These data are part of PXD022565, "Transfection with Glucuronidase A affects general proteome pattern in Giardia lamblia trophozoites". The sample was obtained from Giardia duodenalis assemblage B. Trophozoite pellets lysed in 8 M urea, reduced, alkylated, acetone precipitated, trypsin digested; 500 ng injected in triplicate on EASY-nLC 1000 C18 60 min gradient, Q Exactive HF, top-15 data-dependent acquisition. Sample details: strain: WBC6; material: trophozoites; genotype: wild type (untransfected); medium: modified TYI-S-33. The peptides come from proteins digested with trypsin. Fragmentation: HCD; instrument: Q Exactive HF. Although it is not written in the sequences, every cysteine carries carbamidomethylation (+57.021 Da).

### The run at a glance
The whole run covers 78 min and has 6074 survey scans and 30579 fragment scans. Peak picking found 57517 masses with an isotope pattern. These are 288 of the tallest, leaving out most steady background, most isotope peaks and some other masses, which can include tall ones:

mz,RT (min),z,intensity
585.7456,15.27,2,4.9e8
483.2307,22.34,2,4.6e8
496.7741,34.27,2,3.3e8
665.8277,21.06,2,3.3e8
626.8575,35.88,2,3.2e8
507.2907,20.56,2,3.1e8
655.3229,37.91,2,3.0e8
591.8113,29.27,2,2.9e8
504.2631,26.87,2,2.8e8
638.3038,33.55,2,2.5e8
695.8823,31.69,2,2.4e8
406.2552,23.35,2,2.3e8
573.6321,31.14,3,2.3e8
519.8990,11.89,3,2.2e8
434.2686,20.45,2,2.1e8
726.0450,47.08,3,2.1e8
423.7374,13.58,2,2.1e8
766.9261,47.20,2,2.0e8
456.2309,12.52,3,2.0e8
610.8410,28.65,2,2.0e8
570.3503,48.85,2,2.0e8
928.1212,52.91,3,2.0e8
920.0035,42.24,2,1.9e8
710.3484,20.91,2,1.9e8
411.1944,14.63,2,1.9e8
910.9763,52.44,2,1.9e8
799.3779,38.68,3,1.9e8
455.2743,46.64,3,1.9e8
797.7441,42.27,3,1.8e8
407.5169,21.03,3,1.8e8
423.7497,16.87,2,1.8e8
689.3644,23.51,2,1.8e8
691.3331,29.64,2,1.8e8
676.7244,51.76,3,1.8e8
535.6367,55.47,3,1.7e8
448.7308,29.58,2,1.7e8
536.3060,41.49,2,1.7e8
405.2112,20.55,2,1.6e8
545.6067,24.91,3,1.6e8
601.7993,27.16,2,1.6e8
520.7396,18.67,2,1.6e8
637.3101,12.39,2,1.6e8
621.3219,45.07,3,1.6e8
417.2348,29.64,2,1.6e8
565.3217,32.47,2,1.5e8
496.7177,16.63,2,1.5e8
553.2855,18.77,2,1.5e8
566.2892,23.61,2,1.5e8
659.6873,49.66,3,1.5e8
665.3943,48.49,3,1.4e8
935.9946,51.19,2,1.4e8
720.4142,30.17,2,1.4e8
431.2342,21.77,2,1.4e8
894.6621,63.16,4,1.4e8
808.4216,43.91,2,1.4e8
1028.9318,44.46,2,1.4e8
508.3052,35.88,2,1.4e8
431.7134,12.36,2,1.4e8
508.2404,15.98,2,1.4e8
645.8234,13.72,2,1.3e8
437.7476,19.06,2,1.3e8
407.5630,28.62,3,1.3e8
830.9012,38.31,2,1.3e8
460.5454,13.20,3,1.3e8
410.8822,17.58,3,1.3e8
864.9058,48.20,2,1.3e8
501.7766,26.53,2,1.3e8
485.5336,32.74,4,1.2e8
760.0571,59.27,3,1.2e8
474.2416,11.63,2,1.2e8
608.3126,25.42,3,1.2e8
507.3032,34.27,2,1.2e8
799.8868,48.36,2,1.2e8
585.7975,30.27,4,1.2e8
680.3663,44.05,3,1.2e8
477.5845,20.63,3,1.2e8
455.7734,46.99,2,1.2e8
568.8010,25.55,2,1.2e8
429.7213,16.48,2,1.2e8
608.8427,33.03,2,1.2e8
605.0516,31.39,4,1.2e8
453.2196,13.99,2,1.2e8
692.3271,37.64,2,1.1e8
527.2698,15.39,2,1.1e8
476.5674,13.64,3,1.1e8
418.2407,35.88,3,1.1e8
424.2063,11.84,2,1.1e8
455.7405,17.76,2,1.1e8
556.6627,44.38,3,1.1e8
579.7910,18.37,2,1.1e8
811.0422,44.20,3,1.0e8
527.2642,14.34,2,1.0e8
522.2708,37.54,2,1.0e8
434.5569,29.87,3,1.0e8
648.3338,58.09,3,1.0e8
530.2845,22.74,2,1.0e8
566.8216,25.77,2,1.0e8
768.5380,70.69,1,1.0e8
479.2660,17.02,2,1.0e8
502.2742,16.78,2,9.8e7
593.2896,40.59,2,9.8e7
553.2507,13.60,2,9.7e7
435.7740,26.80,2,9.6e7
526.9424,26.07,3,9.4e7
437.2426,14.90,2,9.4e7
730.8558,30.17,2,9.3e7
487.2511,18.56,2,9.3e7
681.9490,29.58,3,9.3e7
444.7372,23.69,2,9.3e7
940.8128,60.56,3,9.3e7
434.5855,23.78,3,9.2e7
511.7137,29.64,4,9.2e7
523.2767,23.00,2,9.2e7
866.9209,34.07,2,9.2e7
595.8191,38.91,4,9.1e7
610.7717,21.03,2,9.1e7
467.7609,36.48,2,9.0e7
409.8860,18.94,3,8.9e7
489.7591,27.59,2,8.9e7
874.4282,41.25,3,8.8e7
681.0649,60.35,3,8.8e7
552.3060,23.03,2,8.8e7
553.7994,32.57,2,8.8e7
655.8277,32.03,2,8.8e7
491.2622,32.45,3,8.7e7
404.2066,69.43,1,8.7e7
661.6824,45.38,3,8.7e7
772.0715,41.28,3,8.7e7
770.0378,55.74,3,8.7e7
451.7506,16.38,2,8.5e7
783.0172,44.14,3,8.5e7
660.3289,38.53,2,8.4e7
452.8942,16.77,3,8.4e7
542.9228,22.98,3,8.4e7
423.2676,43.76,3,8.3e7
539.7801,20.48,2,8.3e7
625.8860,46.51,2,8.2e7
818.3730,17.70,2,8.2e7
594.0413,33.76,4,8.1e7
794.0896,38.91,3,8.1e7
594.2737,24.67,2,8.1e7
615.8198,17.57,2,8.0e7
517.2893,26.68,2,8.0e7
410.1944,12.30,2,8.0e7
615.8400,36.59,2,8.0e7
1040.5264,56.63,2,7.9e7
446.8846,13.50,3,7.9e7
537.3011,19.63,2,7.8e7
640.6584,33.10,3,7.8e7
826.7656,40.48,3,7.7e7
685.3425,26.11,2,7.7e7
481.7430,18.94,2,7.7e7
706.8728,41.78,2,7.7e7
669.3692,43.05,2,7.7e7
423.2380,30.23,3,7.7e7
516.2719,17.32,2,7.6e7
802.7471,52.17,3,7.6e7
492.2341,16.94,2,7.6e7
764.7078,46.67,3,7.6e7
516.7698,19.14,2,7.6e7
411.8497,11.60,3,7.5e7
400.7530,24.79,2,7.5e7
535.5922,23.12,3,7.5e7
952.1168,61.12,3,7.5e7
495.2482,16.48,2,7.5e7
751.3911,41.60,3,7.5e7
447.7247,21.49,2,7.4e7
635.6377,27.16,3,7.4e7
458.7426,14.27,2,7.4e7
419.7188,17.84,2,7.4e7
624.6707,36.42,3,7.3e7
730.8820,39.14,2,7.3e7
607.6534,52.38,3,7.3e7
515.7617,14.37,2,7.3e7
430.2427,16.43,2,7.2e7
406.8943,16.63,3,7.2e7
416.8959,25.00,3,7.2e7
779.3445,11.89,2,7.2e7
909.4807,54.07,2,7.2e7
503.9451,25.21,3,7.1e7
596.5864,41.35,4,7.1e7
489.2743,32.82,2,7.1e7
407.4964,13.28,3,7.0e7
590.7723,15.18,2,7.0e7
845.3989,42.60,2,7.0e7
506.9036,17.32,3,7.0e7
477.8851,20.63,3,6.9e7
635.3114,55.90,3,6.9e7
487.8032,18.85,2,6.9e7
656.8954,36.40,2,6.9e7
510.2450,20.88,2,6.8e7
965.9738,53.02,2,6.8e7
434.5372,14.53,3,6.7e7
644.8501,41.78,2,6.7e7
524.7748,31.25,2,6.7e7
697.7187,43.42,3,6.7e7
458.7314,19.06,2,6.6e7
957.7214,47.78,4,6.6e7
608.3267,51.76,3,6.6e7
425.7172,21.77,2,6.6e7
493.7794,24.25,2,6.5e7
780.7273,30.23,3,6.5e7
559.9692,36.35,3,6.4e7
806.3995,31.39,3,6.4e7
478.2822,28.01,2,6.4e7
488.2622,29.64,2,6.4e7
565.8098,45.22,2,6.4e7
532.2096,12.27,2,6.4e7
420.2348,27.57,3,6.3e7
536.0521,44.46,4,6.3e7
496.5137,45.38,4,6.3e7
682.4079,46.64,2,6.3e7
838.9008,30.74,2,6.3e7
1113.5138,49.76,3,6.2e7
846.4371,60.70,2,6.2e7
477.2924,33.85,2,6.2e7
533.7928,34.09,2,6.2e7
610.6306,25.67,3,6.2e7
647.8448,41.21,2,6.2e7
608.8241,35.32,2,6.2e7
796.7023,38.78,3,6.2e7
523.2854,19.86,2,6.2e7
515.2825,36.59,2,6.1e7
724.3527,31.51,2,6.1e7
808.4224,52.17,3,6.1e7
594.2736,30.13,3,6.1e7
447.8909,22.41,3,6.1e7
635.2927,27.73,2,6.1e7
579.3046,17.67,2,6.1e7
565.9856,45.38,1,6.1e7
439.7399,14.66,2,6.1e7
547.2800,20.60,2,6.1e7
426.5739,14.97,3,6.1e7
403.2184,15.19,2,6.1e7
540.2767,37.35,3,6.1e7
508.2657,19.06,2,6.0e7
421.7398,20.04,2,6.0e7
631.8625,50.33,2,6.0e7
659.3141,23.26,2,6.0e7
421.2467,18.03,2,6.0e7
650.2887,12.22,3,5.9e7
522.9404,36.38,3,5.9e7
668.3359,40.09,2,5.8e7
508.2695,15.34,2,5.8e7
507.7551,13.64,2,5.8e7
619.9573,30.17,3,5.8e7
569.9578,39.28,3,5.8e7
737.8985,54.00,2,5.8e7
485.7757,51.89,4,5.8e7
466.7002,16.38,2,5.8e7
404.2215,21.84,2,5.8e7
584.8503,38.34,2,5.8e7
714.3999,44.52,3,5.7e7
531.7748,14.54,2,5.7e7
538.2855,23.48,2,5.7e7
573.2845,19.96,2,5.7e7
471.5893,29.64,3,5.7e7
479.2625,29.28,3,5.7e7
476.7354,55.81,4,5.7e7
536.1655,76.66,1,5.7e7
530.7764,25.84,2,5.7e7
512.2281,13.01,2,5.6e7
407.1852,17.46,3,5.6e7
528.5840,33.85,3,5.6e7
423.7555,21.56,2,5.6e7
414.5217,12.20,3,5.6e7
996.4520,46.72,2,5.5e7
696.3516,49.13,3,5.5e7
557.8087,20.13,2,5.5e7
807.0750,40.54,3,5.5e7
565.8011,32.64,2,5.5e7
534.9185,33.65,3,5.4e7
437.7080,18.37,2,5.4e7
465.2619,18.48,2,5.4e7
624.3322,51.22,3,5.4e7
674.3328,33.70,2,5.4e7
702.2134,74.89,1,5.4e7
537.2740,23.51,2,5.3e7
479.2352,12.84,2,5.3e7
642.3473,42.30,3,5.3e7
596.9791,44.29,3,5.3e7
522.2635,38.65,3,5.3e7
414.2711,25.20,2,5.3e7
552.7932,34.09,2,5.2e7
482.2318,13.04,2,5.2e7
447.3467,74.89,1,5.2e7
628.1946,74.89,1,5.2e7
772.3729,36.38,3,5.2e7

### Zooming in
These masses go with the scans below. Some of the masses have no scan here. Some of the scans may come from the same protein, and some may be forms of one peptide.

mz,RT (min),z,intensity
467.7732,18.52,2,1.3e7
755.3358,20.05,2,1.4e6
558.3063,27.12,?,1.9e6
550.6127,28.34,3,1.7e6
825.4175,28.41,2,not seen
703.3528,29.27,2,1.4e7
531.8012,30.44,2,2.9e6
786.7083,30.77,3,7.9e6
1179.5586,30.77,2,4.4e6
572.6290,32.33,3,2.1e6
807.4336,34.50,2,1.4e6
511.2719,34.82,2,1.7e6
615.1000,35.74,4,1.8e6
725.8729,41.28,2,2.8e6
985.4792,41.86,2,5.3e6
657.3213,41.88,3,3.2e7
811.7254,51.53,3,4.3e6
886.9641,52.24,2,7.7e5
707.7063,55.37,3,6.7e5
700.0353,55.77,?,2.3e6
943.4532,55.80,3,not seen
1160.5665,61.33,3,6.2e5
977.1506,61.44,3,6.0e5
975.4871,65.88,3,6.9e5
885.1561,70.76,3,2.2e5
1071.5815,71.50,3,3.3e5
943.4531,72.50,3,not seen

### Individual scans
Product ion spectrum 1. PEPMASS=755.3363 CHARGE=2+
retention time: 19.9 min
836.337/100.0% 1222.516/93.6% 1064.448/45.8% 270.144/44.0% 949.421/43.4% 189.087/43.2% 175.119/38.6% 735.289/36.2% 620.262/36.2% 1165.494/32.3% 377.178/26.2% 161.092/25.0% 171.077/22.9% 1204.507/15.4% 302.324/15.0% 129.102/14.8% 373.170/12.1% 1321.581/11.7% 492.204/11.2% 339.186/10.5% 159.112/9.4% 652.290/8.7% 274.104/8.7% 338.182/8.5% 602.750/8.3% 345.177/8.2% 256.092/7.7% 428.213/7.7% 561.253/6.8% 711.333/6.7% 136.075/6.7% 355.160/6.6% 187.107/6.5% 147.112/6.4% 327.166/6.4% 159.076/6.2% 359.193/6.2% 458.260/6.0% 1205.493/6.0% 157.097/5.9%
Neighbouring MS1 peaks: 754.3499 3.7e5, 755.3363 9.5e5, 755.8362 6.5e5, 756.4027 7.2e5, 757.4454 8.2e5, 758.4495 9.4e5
Marked peaks: y7 at 836.34, y11 at 1222.52, y9 at 1064.45, b3-H2O at 270.14, y8 at 949.42, b2 at 189.09, y1 at 175.12, y6 at 735.29, y5 at 620.26, y10 at 1165.49, y3 at 377.18, a2 at 161.09, b2-H2O at 171.08, y11-H2O at 1204.51, VG-CO internal at 129.10, VGTD internal at 373.17, y12 at 1321.58, y4 at 492.20, SV-CO internal at 159.11, y12-H2O²⁺ at 652.29, GTD internal at 274.10, y11-H2O²⁺ at 602.75, b4 at 345.18, GTD-H2O internal at 256.09, b5-H2O at 428.21, b6 at 561.25, SV internal at 187.11, b4-H2O at 327.17, GT internal at 159.08, y11-NH3 at 1205.49, VG internal at 157.10
Call: TSVGTDITDQDSDR - 0.99

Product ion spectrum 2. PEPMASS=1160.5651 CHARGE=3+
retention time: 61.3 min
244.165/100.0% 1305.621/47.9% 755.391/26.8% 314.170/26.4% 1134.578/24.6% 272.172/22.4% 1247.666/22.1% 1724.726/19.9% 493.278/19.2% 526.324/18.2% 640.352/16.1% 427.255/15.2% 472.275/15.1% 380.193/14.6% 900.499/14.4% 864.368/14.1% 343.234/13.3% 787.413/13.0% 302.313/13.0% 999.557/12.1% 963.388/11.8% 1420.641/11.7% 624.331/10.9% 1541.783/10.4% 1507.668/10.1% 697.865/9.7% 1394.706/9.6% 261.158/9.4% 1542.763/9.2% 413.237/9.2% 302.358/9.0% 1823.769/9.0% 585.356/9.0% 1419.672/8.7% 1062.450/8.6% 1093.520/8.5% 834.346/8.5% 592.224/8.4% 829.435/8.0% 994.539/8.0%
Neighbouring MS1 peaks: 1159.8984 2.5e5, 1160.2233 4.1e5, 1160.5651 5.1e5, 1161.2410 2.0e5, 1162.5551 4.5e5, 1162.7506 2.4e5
Marked peaks: y2 at 244.17, y11 at 1305.62, b7 at 755.39, b3 at 314.17, b11 at 1134.58, b12 at 1247.67, y15 at 1724.73, PPGQI internal at 493.28, b5 at 526.32, b4 at 427.26, y4 at 472.28, PPGQ internal at 380.19, y3 at 343.23, y12 at 1420.64, b14 at 1541.78, y13 at 1507.67, b13 at 1394.71, IF internal at 261.16, AELV internal at 413.24, y16 at 1823.77, y5 at 585.36, y25²⁺ at 1419.67, y9 at 1093.52, y14²⁺ at 834.35, PDTYD internal at 592.22, y7 at 829.44
Call: LAELVNDPPGQIFFIVGCSDPDTYDEIEVPK with an M+2 precursor - 0.99

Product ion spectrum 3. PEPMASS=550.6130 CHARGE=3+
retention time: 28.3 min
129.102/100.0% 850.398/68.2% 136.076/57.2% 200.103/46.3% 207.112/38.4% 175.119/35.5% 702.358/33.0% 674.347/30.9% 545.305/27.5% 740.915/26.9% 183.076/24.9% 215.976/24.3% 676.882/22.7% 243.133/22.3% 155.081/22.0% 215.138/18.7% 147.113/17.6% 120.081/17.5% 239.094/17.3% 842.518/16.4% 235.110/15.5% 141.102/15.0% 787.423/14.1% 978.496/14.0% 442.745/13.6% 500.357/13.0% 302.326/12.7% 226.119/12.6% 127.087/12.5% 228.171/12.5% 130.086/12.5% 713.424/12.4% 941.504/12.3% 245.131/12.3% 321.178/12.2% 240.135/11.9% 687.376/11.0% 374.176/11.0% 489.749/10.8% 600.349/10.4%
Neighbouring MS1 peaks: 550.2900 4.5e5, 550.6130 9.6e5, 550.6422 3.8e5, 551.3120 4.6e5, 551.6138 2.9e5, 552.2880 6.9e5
Marked peaks: y1-H2O at 129.10, y8 at 850.40, b2 at 200.10, b2-NH3 at 183.08, y1 at 147.11, y9 at 978.50, y1-NH3 at 130.09, y3 at 321.18, ELM internal at 374.18, y9²⁺ at 489.75
Call: AQELMVKPMSVDSSK - 0.90

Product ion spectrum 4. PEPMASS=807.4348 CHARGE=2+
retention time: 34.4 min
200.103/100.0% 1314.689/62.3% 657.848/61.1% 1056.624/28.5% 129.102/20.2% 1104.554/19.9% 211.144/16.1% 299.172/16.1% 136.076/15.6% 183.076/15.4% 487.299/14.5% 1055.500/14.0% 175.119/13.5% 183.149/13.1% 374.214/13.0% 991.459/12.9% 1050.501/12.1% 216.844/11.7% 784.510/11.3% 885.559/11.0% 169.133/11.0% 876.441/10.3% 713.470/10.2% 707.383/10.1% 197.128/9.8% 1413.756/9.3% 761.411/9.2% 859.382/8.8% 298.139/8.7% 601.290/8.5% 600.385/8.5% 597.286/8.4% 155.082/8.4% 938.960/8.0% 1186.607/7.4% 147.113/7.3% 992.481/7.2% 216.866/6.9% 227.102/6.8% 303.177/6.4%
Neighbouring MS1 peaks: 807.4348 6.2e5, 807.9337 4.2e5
Marked peaks: y11 at 1056.62, y5 at 487.30, y1 at 175.12, y4 at 374.21, y8 at 784.51, y9 at 885.56, y7 at 713.47, y14²⁺ at 707.38, y14 at 1413.76, b3-NH3 at 298.14, y6 at 600.39, y3 at 303.18
Call: VTNNEGNTALILAAGR - 0.99
Likely also present: AQVPLLDDSEELRK (2+), giving y1 at 147.11, b2 at 200.10, b3 at 299.17, y7 at 876.44, y9 at 1104.55, y11 at 1314.69

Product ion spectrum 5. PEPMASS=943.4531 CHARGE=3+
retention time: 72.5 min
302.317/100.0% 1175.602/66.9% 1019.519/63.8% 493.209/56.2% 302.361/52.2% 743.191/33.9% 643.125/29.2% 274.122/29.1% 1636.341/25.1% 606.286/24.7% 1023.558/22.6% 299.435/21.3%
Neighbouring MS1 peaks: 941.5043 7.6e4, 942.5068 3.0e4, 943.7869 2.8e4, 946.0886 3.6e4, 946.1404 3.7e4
Marked peaks: y12 at 1175.60, y10 at 1019.52, y4 at 493.21, b2 at 274.12, y5 at 606.29
Call: LCMYANGTTLGADNGIGVSAALAIACDK with an M+1 precursor - 0.50; or LCMYANGTTLGADN(deam)GIGVSAALAIACDK - 0.05; or another sequence or form - 0.45
Deamidation and a 13C precursor both add about 1 Da.

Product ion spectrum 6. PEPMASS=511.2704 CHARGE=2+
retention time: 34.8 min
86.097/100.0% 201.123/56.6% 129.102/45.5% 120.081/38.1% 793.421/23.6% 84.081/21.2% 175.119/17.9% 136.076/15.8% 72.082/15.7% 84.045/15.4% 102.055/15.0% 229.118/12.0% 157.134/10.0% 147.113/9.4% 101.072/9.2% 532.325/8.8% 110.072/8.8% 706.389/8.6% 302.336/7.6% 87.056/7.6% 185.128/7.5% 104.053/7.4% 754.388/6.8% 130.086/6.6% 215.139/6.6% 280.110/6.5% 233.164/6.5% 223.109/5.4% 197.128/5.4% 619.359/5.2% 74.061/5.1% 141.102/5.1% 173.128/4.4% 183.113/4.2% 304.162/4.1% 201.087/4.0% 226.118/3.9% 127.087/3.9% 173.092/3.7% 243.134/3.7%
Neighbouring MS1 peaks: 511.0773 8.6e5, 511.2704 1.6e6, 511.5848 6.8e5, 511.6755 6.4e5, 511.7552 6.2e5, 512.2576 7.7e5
Marked peaks: imm. L/I at 86.10, a2 at 201.12, imm. F at 120.08, y7 at 793.42, y1 at 175.12, b2 at 229.12, y4 at 532.33, y6 at 706.39, y5 at 619.36
Call: DLSSSPFLR - 0.99

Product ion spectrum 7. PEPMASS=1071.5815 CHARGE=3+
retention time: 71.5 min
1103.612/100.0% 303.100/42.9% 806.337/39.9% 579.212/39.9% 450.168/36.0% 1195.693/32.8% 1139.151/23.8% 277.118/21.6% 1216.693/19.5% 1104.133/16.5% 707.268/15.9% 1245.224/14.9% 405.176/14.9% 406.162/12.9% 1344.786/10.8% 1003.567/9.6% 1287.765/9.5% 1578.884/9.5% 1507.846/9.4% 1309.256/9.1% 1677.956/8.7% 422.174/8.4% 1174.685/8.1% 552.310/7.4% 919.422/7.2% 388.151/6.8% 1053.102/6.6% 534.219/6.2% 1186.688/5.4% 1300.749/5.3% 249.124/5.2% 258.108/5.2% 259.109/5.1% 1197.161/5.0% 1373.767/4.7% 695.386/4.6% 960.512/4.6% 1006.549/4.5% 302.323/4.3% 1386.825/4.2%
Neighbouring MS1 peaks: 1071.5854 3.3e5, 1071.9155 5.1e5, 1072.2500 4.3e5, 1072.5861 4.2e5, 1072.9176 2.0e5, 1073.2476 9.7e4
Marked peaks: none
Call: unassigned

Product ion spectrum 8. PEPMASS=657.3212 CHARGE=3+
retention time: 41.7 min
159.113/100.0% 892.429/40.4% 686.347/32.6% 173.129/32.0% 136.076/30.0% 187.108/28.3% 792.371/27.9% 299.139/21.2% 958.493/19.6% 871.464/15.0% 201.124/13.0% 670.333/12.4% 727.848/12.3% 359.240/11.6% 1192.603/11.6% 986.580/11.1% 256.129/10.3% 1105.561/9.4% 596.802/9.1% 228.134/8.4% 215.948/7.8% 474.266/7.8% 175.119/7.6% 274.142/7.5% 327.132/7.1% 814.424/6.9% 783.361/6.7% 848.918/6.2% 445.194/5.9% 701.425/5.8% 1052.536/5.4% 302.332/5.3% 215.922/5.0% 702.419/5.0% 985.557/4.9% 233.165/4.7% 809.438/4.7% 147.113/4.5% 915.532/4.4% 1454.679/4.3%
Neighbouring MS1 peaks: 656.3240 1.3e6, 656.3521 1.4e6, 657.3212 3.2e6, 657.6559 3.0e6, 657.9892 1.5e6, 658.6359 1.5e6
Marked peaks: a2 at 159.11, y16²⁺ at 892.43, y6 at 686.35, SI-CO internal at 173.13, b2 at 187.11, y14²⁺ at 792.37, y9 at 958.49, y8 at 871.46, SI internal at 201.12, y12²⁺ at 670.33, y13²⁺ at 727.85, y3 at 359.24, y11 at 1192.60, b3-H2O at 256.13, y10 at 1105.56, y11²⁺ at 596.80, y4 at 474.27, y1 at 175.12, b3 at 274.14, y14-H2O²⁺ at 783.36, y15²⁺ at 848.92, SIED internal at 445.19, y13 at 1454.68
Call: SVSIEDFSFSGKPDDLAR - 0.99

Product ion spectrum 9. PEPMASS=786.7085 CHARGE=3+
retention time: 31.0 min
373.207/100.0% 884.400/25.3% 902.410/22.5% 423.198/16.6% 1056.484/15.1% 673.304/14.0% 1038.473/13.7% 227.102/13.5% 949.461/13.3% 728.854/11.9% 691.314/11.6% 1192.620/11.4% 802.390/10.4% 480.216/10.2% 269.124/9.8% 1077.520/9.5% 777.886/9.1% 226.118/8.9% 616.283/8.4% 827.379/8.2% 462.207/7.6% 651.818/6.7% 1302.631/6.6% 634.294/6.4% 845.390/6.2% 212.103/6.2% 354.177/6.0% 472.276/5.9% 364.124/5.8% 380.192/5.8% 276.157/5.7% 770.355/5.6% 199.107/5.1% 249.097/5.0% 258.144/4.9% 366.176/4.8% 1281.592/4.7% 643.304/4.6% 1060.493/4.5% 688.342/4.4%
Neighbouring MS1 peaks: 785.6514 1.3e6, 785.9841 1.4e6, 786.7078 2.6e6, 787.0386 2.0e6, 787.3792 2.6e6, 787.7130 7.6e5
Marked peaks: y3 at 373.21, b13-H2O at 884.40, b13 at 902.41, b6 at 423.20, b15 at 1056.48, b10-H2O at 673.30, b15-H2O at 1038.47, PE internal at 227.10, y8 at 949.46, y13²⁺ at 728.85, b10 at 691.31, y7 at 802.39, b7 at 480.22, b4 at 269.12, y9 at 1077.52, PQ internal at 226.12, b9-H2O at 616.28, b12-H2O at 827.38, b7-H2O at 462.21, y11²⁺ at 651.82, y11 at 1302.63, b9 at 634.29, b12 at 845.39, b3 at 212.10, PQQ internal at 354.18, y4 at 472.28, PGPQ internal at 380.19, y2 at 276.16, b11-H2O at 770.36, PE-CO internal at 199.11, y2-H2O at 258.14, b5 at 366.18, b17 at 1281.59, y11-NH3²⁺ at 643.30, y9-NH3 at 1060.49
Call: GPGGPGGPGGPGGPGPQQFNESVPEK - 0.98

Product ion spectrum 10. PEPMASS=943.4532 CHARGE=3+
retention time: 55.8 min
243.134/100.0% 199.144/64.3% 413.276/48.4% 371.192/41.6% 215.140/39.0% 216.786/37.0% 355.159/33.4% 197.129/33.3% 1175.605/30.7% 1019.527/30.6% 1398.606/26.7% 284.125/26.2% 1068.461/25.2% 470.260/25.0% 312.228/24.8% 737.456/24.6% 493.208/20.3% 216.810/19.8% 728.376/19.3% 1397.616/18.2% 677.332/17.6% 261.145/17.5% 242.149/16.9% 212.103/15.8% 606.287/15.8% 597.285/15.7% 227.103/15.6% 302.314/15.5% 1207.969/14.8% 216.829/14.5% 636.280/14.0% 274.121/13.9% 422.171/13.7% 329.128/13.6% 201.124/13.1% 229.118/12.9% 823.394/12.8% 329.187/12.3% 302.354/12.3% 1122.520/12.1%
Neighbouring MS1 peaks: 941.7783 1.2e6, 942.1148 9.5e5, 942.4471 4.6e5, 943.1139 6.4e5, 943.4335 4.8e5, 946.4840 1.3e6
Marked peaks: y12 at 1175.61, y10 at 1019.53, y4 at 493.21, y6 at 677.33, y5 at 606.29, b2 at 274.12, y3 at 422.17
Call: LCMYANGTTLGADNGIGVSAALAIACDK with an M+1 precursor - 0.75; or LCMYAN(deam)GTTLGADNGIGVSAALAIACDK - 0.05; or LCMYANGTTLGADN(deam)GIGVSAALAIACDK - 0.05
Deamidation and a 13C precursor both add about 1 Da.

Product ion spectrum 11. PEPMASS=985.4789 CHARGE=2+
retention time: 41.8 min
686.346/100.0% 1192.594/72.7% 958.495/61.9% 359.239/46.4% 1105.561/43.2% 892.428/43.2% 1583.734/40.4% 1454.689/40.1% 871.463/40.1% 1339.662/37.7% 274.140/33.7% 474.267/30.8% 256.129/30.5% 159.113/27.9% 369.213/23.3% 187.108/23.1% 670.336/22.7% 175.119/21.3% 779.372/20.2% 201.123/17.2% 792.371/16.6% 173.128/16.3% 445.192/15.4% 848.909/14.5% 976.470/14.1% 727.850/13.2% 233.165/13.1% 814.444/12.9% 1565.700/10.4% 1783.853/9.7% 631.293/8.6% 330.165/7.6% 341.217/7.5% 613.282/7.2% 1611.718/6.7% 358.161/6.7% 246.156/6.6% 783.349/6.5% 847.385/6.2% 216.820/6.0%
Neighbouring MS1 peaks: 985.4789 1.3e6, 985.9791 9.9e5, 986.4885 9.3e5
Same neutral mass as scan 8, at another charge and at about the same time. Recurring here: that scan's y10, y11, y12²⁺, y13, y13²⁺, y14²⁺, y15²⁺ and y16²⁺.
Marked peaks: y6 at 686.35, y11 at 1192.59, y9 at 958.50, y3 at 359.24, y10 at 1105.56, y16²⁺ at 892.43, y14 at 1583.73, y13 at 1454.69, y8 at 871.46, y12 at 1339.66, b3 at 274.14, y4 at 474.27, b3-H2O at 256.13, a2 at 159.11, b4-H2O at 369.21, b2 at 187.11, y12²⁺ at 670.34, y1 at 175.12, SI internal at 201.12, y14²⁺ at 792.37, SI-CO internal at 173.13, SIED internal at 445.19, y15²⁺ at 848.91, precursor-H2O²⁺ at 976.47, y13²⁺ at 727.85, y7 at 814.44, y16 at 1783.85, b6 at 631.29, SIE internal at 330.17, b6-H2O at 613.28, b15 at 1611.72, IED internal at 358.16, y2 at 246.16, b8-H2O at 847.39
Call: SVSIEDFSFSGKPDDLAR - 0.99

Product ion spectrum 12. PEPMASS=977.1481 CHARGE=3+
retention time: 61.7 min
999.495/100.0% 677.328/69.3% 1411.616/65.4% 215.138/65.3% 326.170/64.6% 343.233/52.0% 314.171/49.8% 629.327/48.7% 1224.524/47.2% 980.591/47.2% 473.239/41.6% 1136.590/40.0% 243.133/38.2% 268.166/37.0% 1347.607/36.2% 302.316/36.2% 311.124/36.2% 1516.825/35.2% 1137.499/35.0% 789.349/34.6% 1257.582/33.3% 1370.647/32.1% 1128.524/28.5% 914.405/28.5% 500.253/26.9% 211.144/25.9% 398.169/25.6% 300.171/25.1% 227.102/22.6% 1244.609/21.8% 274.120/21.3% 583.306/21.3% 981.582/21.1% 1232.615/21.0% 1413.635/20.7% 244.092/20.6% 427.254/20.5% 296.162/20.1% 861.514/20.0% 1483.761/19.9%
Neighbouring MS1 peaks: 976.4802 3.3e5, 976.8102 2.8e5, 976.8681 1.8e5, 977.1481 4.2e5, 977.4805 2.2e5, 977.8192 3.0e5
Marked peaks: y8 at 999.50, y11-NH3²⁺ at 677.33, y5 at 629.33, y6 at 789.35, y10 at 1257.58, y11 at 1370.65, y9 at 1128.52, y8²⁺ at 500.25, NPEG internal at 398.17, y12 at 1483.76
Call: QGTSFLTSLNPEGNLLEEPICPDELR - 0.90

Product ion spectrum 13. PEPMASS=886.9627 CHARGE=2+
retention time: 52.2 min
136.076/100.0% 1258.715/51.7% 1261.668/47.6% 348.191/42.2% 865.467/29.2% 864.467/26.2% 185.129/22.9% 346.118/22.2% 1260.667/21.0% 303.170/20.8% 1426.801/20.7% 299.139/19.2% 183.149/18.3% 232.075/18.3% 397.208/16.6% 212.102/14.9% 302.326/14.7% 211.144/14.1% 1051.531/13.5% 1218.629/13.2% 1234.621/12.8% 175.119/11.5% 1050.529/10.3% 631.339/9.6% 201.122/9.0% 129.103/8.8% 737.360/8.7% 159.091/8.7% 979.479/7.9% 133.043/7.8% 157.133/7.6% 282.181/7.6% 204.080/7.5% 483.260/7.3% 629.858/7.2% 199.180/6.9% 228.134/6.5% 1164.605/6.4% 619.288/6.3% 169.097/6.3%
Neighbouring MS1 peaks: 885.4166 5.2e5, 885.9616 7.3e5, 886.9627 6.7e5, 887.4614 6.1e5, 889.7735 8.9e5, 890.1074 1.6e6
Marked peaks: y11 at 1218.63, y1 at 175.12, a2 at 199.18
Call: LIDNVTDMNIVADLAR - 0.60; or another sequence or form - 0.40

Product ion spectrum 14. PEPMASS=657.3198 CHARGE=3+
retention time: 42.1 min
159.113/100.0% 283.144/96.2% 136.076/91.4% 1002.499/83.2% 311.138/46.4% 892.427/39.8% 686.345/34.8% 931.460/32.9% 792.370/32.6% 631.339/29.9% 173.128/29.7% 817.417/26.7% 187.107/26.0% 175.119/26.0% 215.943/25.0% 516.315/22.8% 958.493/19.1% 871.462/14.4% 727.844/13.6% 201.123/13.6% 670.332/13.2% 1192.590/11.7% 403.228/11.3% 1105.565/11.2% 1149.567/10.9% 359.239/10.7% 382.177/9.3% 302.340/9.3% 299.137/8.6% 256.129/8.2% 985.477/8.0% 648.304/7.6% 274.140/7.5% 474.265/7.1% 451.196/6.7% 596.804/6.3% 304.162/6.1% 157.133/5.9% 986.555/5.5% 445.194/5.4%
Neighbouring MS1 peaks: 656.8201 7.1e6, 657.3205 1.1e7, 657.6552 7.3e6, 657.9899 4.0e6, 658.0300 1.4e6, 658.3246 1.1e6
The same precursor as scan 8 and at about the same time. The peaks in common include scan 8's y9, y10, y11, y11²⁺, y12²⁺, y13²⁺, y14²⁺ and y16²⁺.
Marked peaks: a2 at 159.11, y16²⁺ at 892.43, y6 at 686.35, y14²⁺ at 792.37, b2 at 187.11, y1 at 175.12, y9 at 958.49, y8 at 871.46, y13²⁺ at 727.84, y12²⁺ at 670.33, y11 at 1192.59, y10 at 1105.57, y3 at 359.24, b3-H2O at 256.13, precursor²⁺ at 985.48, b3 at 274.14, y4 at 474.27, y11²⁺ at 596.80, SIED internal at 445.19
Call: SVSIEDFSFSGKPDDLAR - 0.99
Likely also present: YFANWDIVER (2+), giving y2 at 304.16, b2 at 311.14, b3 at 382.18, y3 at 403.23, y4 at 516.32, y5 at 631.34, y6 at 817.42, y7 at 931.46, y8 at 1002.50, y9 at 1149.57

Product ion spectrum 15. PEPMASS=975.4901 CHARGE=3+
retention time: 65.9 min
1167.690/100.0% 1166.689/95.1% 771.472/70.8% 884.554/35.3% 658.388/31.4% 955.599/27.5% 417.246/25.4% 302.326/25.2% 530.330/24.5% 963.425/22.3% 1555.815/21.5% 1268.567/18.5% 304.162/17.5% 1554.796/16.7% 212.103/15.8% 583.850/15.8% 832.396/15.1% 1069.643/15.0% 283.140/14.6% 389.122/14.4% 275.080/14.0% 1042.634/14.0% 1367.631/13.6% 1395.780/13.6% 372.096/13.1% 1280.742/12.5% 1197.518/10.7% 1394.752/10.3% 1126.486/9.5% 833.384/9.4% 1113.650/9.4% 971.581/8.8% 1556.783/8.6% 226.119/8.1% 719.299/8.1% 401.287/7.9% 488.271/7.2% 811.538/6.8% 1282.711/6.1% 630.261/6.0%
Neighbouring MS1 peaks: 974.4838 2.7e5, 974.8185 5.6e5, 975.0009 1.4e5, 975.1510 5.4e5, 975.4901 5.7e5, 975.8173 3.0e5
Marked peaks: y10 M+1 at 1167.69, y10 at 1166.69, y6 at 771.47, y7 at 884.55, y5 at 658.39, y8 at 955.60, y3 at 417.25, y4 at 530.33, b9 at 963.43, b12 at 1268.57, y2 at 304.16, y13 at 1554.80, NP internal at 212.10, y10²⁺ at 583.85, b8 at 832.40, y9 at 1069.64, PNA internal at 283.14, CNN internal at 389.12, CN internal at 275.08, b13 at 1367.63, y11 at 1280.74, b11 at 1197.52, y12 at 1394.75, b10 at 1126.49, b2-H2O at 226.12, b7 at 719.30, b6-H2O at 630.26
Call: DKDGMTALMYAAVCNNPNAILQLLER with an M+3 precursor - 0.98

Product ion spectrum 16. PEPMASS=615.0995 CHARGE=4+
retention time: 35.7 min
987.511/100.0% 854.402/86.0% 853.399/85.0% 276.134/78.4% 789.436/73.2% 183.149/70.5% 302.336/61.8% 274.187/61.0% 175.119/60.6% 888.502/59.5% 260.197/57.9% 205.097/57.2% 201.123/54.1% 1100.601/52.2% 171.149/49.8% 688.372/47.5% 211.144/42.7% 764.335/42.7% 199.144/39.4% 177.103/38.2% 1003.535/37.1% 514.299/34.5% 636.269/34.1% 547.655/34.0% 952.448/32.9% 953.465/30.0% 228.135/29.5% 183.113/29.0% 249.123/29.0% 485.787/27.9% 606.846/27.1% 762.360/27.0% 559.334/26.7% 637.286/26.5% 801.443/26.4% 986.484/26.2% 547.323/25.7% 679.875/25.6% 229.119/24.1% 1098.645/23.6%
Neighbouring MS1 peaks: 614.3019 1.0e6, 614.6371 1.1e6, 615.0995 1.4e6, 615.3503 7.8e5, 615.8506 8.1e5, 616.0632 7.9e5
Marked peaks: y7 at 789.44, y8 at 888.50, y2 at 260.20, b2-NH3 at 211.14, b11²⁺ at 679.88, y10 at 1098.65
Call: KVQELRPSYEKPIVTEVAELK with an M+1 precursor - 0.60; or another sequence or form - 0.40

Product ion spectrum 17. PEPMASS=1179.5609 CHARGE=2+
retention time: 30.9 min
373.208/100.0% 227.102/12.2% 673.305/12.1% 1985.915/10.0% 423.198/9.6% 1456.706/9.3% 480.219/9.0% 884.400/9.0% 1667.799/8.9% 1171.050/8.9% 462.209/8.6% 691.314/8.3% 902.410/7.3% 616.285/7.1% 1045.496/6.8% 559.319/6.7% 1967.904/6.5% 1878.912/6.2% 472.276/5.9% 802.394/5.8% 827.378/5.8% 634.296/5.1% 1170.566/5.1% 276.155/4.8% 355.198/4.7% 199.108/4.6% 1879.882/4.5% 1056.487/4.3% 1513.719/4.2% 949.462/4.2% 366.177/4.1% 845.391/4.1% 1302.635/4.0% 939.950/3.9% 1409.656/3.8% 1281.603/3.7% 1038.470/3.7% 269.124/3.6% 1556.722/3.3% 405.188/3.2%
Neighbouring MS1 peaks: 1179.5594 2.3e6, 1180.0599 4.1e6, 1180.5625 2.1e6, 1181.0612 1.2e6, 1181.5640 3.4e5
Same neutral mass as scan 9, at another charge and at about the same time. Recurring here: scan 9's b15, b17, y2, y3, y4, y7, y8 and y11.
Marked peaks: y3 at 373.21, PE internal at 227.10, b10-H2O at 673.31, b23 at 1985.92, b6 at 423.20, y13 at 1456.71, b7 at 480.22, b13-H2O at 884.40, y16 at 1667.80, precursor-NH3²⁺ at 1171.05, b7-H2O at 462.21, b10 at 691.31, b13 at 902.41, b9-H2O at 616.29, y22²⁺ at 1045.50, b23-H2O at 1967.90, y19 at 1878.91, y4 at 472.28, y7 at 802.39, b12-H2O at 827.38, b9 at 634.30, y2 at 276.16, y3-H2O at 355.20, PE-CO internal at 199.11, b15 at 1056.49, y14 at 1513.72, y8 at 949.46, b5 at 366.18, b12 at 845.39, y11 at 1302.64, y19²⁺ at 939.95, b18 at 1409.66, b17 at 1281.60, b15-H2O at 1038.47, b4 at 269.12, b19 at 1556.72, b6-H2O at 405.19
Call: GPGGPGGPGGPGGPGPQQFNESVPEK - 0.98

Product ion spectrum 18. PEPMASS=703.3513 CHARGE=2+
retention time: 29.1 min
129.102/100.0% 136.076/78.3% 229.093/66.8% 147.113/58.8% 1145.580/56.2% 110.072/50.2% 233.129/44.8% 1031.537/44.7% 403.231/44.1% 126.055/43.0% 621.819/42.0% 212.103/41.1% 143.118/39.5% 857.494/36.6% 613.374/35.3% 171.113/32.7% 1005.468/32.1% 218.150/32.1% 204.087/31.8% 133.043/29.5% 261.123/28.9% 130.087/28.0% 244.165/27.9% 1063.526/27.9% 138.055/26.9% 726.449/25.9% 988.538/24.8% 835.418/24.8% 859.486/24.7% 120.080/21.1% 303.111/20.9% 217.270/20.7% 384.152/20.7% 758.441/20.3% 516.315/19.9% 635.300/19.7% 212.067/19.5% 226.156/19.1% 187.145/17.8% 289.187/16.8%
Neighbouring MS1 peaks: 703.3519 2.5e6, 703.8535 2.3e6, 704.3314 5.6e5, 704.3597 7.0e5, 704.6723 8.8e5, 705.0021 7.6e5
Marked peaks: y1-H2O at 129.10, imm. Y at 136.08, y1 at 147.11, y11 at 1145.58, a2 at 233.13, y10 at 1031.54, y4 at 403.23, y12²⁺ at 621.82, y2 at 218.15, b2 at 261.12, y1-NH3 at 130.09, y8 at 859.49, PNGD internal at 384.15, y7 at 758.44, y5 at 516.32, y3 at 289.19
Call: YPNGDTELINAAK - 0.99

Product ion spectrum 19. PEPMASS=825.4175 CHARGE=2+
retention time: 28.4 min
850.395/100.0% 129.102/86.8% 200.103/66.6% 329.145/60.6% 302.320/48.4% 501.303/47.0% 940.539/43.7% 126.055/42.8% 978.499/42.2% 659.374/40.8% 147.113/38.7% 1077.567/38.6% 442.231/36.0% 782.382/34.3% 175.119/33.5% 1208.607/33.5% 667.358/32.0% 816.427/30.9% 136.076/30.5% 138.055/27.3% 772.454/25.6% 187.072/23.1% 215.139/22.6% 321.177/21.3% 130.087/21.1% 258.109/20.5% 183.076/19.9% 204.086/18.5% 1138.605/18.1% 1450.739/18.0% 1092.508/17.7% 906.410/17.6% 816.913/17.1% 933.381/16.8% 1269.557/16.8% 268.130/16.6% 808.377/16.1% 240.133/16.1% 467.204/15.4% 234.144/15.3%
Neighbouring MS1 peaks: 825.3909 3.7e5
The same neutral mass as scan 3, in a different charge state and at about the same time. Recurring here: that scan's b2, y1, y3, y8 and y9.
Marked peaks: y8 at 850.40, y1-H2O at 129.10, b2 at 200.10, b3 at 329.15, y9 at 978.50, y1 at 147.11, y10 at 1077.57, b4 at 442.23, y11 at 1208.61, y3 at 321.18, y1-NH3 at 130.09, QE internal at 258.11, b2-NH3 at 183.08, y13 at 1450.74, precursor-NH3²⁺ at 816.91, y2 at 234.14
Call: AQELMVKPMSVDSSK - 0.99

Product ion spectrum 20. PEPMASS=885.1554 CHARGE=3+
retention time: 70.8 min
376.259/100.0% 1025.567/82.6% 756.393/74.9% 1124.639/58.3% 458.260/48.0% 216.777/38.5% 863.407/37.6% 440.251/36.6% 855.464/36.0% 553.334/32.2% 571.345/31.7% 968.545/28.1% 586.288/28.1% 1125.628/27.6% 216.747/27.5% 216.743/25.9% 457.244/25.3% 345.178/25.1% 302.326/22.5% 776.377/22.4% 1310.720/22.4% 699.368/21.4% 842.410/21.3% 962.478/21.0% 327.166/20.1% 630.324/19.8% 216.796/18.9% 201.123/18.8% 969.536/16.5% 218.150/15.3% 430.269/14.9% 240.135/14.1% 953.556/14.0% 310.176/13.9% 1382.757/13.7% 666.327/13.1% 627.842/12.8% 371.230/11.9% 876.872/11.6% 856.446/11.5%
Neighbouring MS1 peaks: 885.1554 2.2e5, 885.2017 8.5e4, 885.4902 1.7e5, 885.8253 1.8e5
Marked peaks: y9 at 1025.57, y6 at 756.39, y10 at 1124.64, b5 at 458.26, b5-H2O at 440.25, y7 at 855.46, b6-H2O at 553.33, b6 at 571.35, y8 at 968.55, y4 at 586.29, y3 at 457.24, b4 at 345.18, y12 at 1310.72, y5 at 699.37, b4-H2O at 327.17, b2 at 201.12, b10 at 969.54, a5 at 430.27, b3-H2O at 240.14, y2 at 310.18, GSII internal at 371.23
Call: LSGSIIPAMVTTTASVVGLVGIEFYK - 0.99

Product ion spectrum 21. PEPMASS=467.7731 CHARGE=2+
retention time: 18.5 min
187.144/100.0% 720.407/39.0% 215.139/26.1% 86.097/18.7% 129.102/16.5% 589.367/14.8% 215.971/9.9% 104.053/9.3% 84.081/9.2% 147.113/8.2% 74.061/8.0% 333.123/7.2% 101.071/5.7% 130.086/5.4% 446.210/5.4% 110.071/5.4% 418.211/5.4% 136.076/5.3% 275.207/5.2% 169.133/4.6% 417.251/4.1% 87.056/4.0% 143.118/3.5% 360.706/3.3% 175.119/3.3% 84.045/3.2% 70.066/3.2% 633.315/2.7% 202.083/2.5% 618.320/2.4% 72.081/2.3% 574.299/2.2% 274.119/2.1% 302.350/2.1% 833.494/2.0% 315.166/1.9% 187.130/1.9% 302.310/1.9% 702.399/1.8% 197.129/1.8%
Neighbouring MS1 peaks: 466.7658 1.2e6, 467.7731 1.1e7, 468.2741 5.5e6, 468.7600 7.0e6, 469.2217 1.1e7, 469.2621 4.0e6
Marked peaks: a2 at 187.14, y6 at 720.41, b2 at 215.14, imm. L/I at 86.10, y1-H2O at 129.10, y5 at 589.37, imm. M at 104.05, imm. K-NH3 at 84.08, y1 at 147.11, a1 at 74.06, MSN internal at 333.12, y1-NH3 at 130.09, LMSN internal at 446.21, y2 at 275.21, y7²⁺ at 417.25, imm. N at 87.06, y6²⁺ at 360.71, SN internal at 202.08, y7 at 833.49, SNL internal at 315.17, y6-H2O at 702.40, b2-H2O at 197.13
Call: TLMSNLKK - 0.99

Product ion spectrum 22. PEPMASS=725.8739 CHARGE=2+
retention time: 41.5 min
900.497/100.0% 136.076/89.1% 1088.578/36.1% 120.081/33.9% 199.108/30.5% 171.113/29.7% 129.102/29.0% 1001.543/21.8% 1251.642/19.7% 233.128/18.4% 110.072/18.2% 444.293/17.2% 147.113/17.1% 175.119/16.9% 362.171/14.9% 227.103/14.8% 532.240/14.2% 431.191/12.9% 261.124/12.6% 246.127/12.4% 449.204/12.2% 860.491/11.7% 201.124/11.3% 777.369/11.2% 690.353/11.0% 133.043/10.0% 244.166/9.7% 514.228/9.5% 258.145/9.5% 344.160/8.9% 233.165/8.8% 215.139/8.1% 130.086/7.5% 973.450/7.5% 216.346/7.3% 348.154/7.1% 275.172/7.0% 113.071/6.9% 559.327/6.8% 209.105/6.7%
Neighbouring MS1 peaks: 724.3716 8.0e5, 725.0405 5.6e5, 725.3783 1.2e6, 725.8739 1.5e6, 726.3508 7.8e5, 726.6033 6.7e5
Marked peaks: none
Call: none found

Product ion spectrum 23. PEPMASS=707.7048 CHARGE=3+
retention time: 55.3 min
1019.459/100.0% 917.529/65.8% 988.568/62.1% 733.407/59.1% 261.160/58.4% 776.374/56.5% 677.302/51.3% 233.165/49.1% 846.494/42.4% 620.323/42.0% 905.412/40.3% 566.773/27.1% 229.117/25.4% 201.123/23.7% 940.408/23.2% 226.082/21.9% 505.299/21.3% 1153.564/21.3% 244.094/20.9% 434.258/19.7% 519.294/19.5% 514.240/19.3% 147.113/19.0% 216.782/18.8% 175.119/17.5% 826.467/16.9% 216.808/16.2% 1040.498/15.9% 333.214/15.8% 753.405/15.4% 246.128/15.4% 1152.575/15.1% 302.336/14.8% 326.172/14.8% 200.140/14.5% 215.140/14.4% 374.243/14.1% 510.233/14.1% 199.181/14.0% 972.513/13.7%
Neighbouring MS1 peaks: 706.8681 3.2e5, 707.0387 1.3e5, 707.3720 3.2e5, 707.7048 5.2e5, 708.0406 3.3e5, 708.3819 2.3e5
Marked peaks: b8 at 1019.46, y9 at 917.53, y10 at 988.57, y7 at 733.41, b6 at 776.37, b5 at 677.30, y8 at 846.49, y6 at 620.32, b7 at 905.41, b9²⁺ at 566.77, VE internal at 229.12, VE-CO internal at 201.12, EN-H2O internal at 226.08, y5 at 505.30, EN internal at 244.09, y4 at 434.26, b4 at 514.24, y1 at 147.11, y3 at 333.21, b8²⁺ at 510.23
Call: HTQFYVENIAALIDATSVK with an M+1 precursor - 0.99

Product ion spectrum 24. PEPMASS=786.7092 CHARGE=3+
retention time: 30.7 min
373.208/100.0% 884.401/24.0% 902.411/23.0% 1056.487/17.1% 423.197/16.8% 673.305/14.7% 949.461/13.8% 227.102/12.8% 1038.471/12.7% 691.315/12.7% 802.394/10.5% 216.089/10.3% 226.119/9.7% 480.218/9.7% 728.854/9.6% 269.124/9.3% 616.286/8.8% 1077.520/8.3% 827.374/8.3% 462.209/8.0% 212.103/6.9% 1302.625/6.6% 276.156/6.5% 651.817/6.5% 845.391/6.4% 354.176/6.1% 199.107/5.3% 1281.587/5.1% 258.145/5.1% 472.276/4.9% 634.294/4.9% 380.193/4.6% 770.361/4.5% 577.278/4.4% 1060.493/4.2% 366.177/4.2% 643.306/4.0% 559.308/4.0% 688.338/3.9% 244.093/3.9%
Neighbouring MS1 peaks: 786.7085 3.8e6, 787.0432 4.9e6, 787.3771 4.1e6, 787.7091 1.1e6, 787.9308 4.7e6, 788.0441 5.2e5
The same neutral mass as scan 17, at another charge and at about the same time. Shared peaks include scan 17's b15, b17, y2, y3, y4, y7, y8 and y11.
Marked peaks: y3 at 373.21, b13-H2O at 884.40, b13 at 902.41, b15 at 1056.49, b6 at 423.20, b10-H2O at 673.31, y8 at 949.46, PE internal at 227.10, b15-H2O at 1038.47, b10 at 691.32, y7 at 802.39, PQ internal at 226.12, b7 at 480.22, y13²⁺ at 728.85, b4 at 269.12, b9-H2O at 616.29, y9 at 1077.52, b12-H2O at 827.37, b7-H2O at 462.21, b3 at 212.10, y11 at 1302.63, y2 at 276.16, y11²⁺ at 651.82, b12 at 845.39, PQQ internal at 354.18, PE-CO internal at 199.11, b17 at 1281.59, y2-H2O at 258.15, y4 at 472.28, b9 at 634.29, PGPQ internal at 380.19, b11-H2O at 770.36, b8 at 577.28, y9-NH3 at 1060.49, b5 at 366.18, y11-NH3²⁺ at 643.31, y5 at 559.31, NE internal at 244.09
Call: GPGGPGGPGGPGGPGPQQFNESVPEK - 0.95

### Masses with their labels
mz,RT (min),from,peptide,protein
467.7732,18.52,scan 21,TLMSNLKK,-
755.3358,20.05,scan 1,TSVGTDITDQDSDR,-
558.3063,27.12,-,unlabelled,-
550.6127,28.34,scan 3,AQELMVKPMSVDSSK,-
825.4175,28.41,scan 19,AQELMVKPMSVDSSK,-
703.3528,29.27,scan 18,YPNGDTELINAAK,-
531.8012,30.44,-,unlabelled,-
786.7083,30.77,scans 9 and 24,GPGGPGGPGGPGGPGPQQFNESVPEK,-
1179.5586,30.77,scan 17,GPGGPGGPGGPGGPGPQQFNESVPEK,-
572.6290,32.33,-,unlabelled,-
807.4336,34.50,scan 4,VTNNEGNTALILAAGR,-
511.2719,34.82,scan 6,DLSSSPFLR,Ubiquitin-like 1-activating enzyme E1A (A0A132NRF5)
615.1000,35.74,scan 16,KVQELRPSYEKPIVTEVAELK with an M+1 precursor (uncertain),-
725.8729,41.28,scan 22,unlabelled,-
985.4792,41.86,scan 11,SVSIEDFSFSGKPDDLAR,-
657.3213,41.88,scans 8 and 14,SVSIEDFSFSGKPDDLAR,-
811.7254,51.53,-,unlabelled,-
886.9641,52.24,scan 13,LIDNVTDMNIVADLAR (uncertain),-
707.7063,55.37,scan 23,HTQFYVENIAALIDATSVK with an M+1 precursor,-
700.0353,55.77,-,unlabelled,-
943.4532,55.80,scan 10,LCMYANGTTLGADNGIGVSAALAIACDK with an M+1 precursor (uncertain),-
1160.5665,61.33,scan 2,LAELVNDPPGQIFFIVGCSDPDTYDEIEVPK with an M+2 precursor,Ubiquitin-like 1-activating enzyme E1A (A0A132NRF5)
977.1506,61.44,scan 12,QGTSFLTSLNPEGNLLEEPICPDELR,-
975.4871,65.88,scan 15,DKDGMTALMYAAVCNNPNAILQLLER with an M+3 precursor,-
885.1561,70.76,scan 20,LSGSIIPAMVTTTASVVGLVGIEFYK,Ubiquitin-like 1-activating enzyme E1A (A0A132NRF5)
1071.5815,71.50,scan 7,unlabelled,-
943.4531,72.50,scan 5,LCMYANGTTLGADNGIGVSAALAIACDK with an M+1 precursor (only a guess),-

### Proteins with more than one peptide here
- Scans 2, 6 and 20: 3 peptides of Ubiquitin-like 1-activating enzyme E1A (QR46_3379, A0A132NRF5). These scans cover residues 61-69, 928-953 and 1057-1087 of its 1092 residues.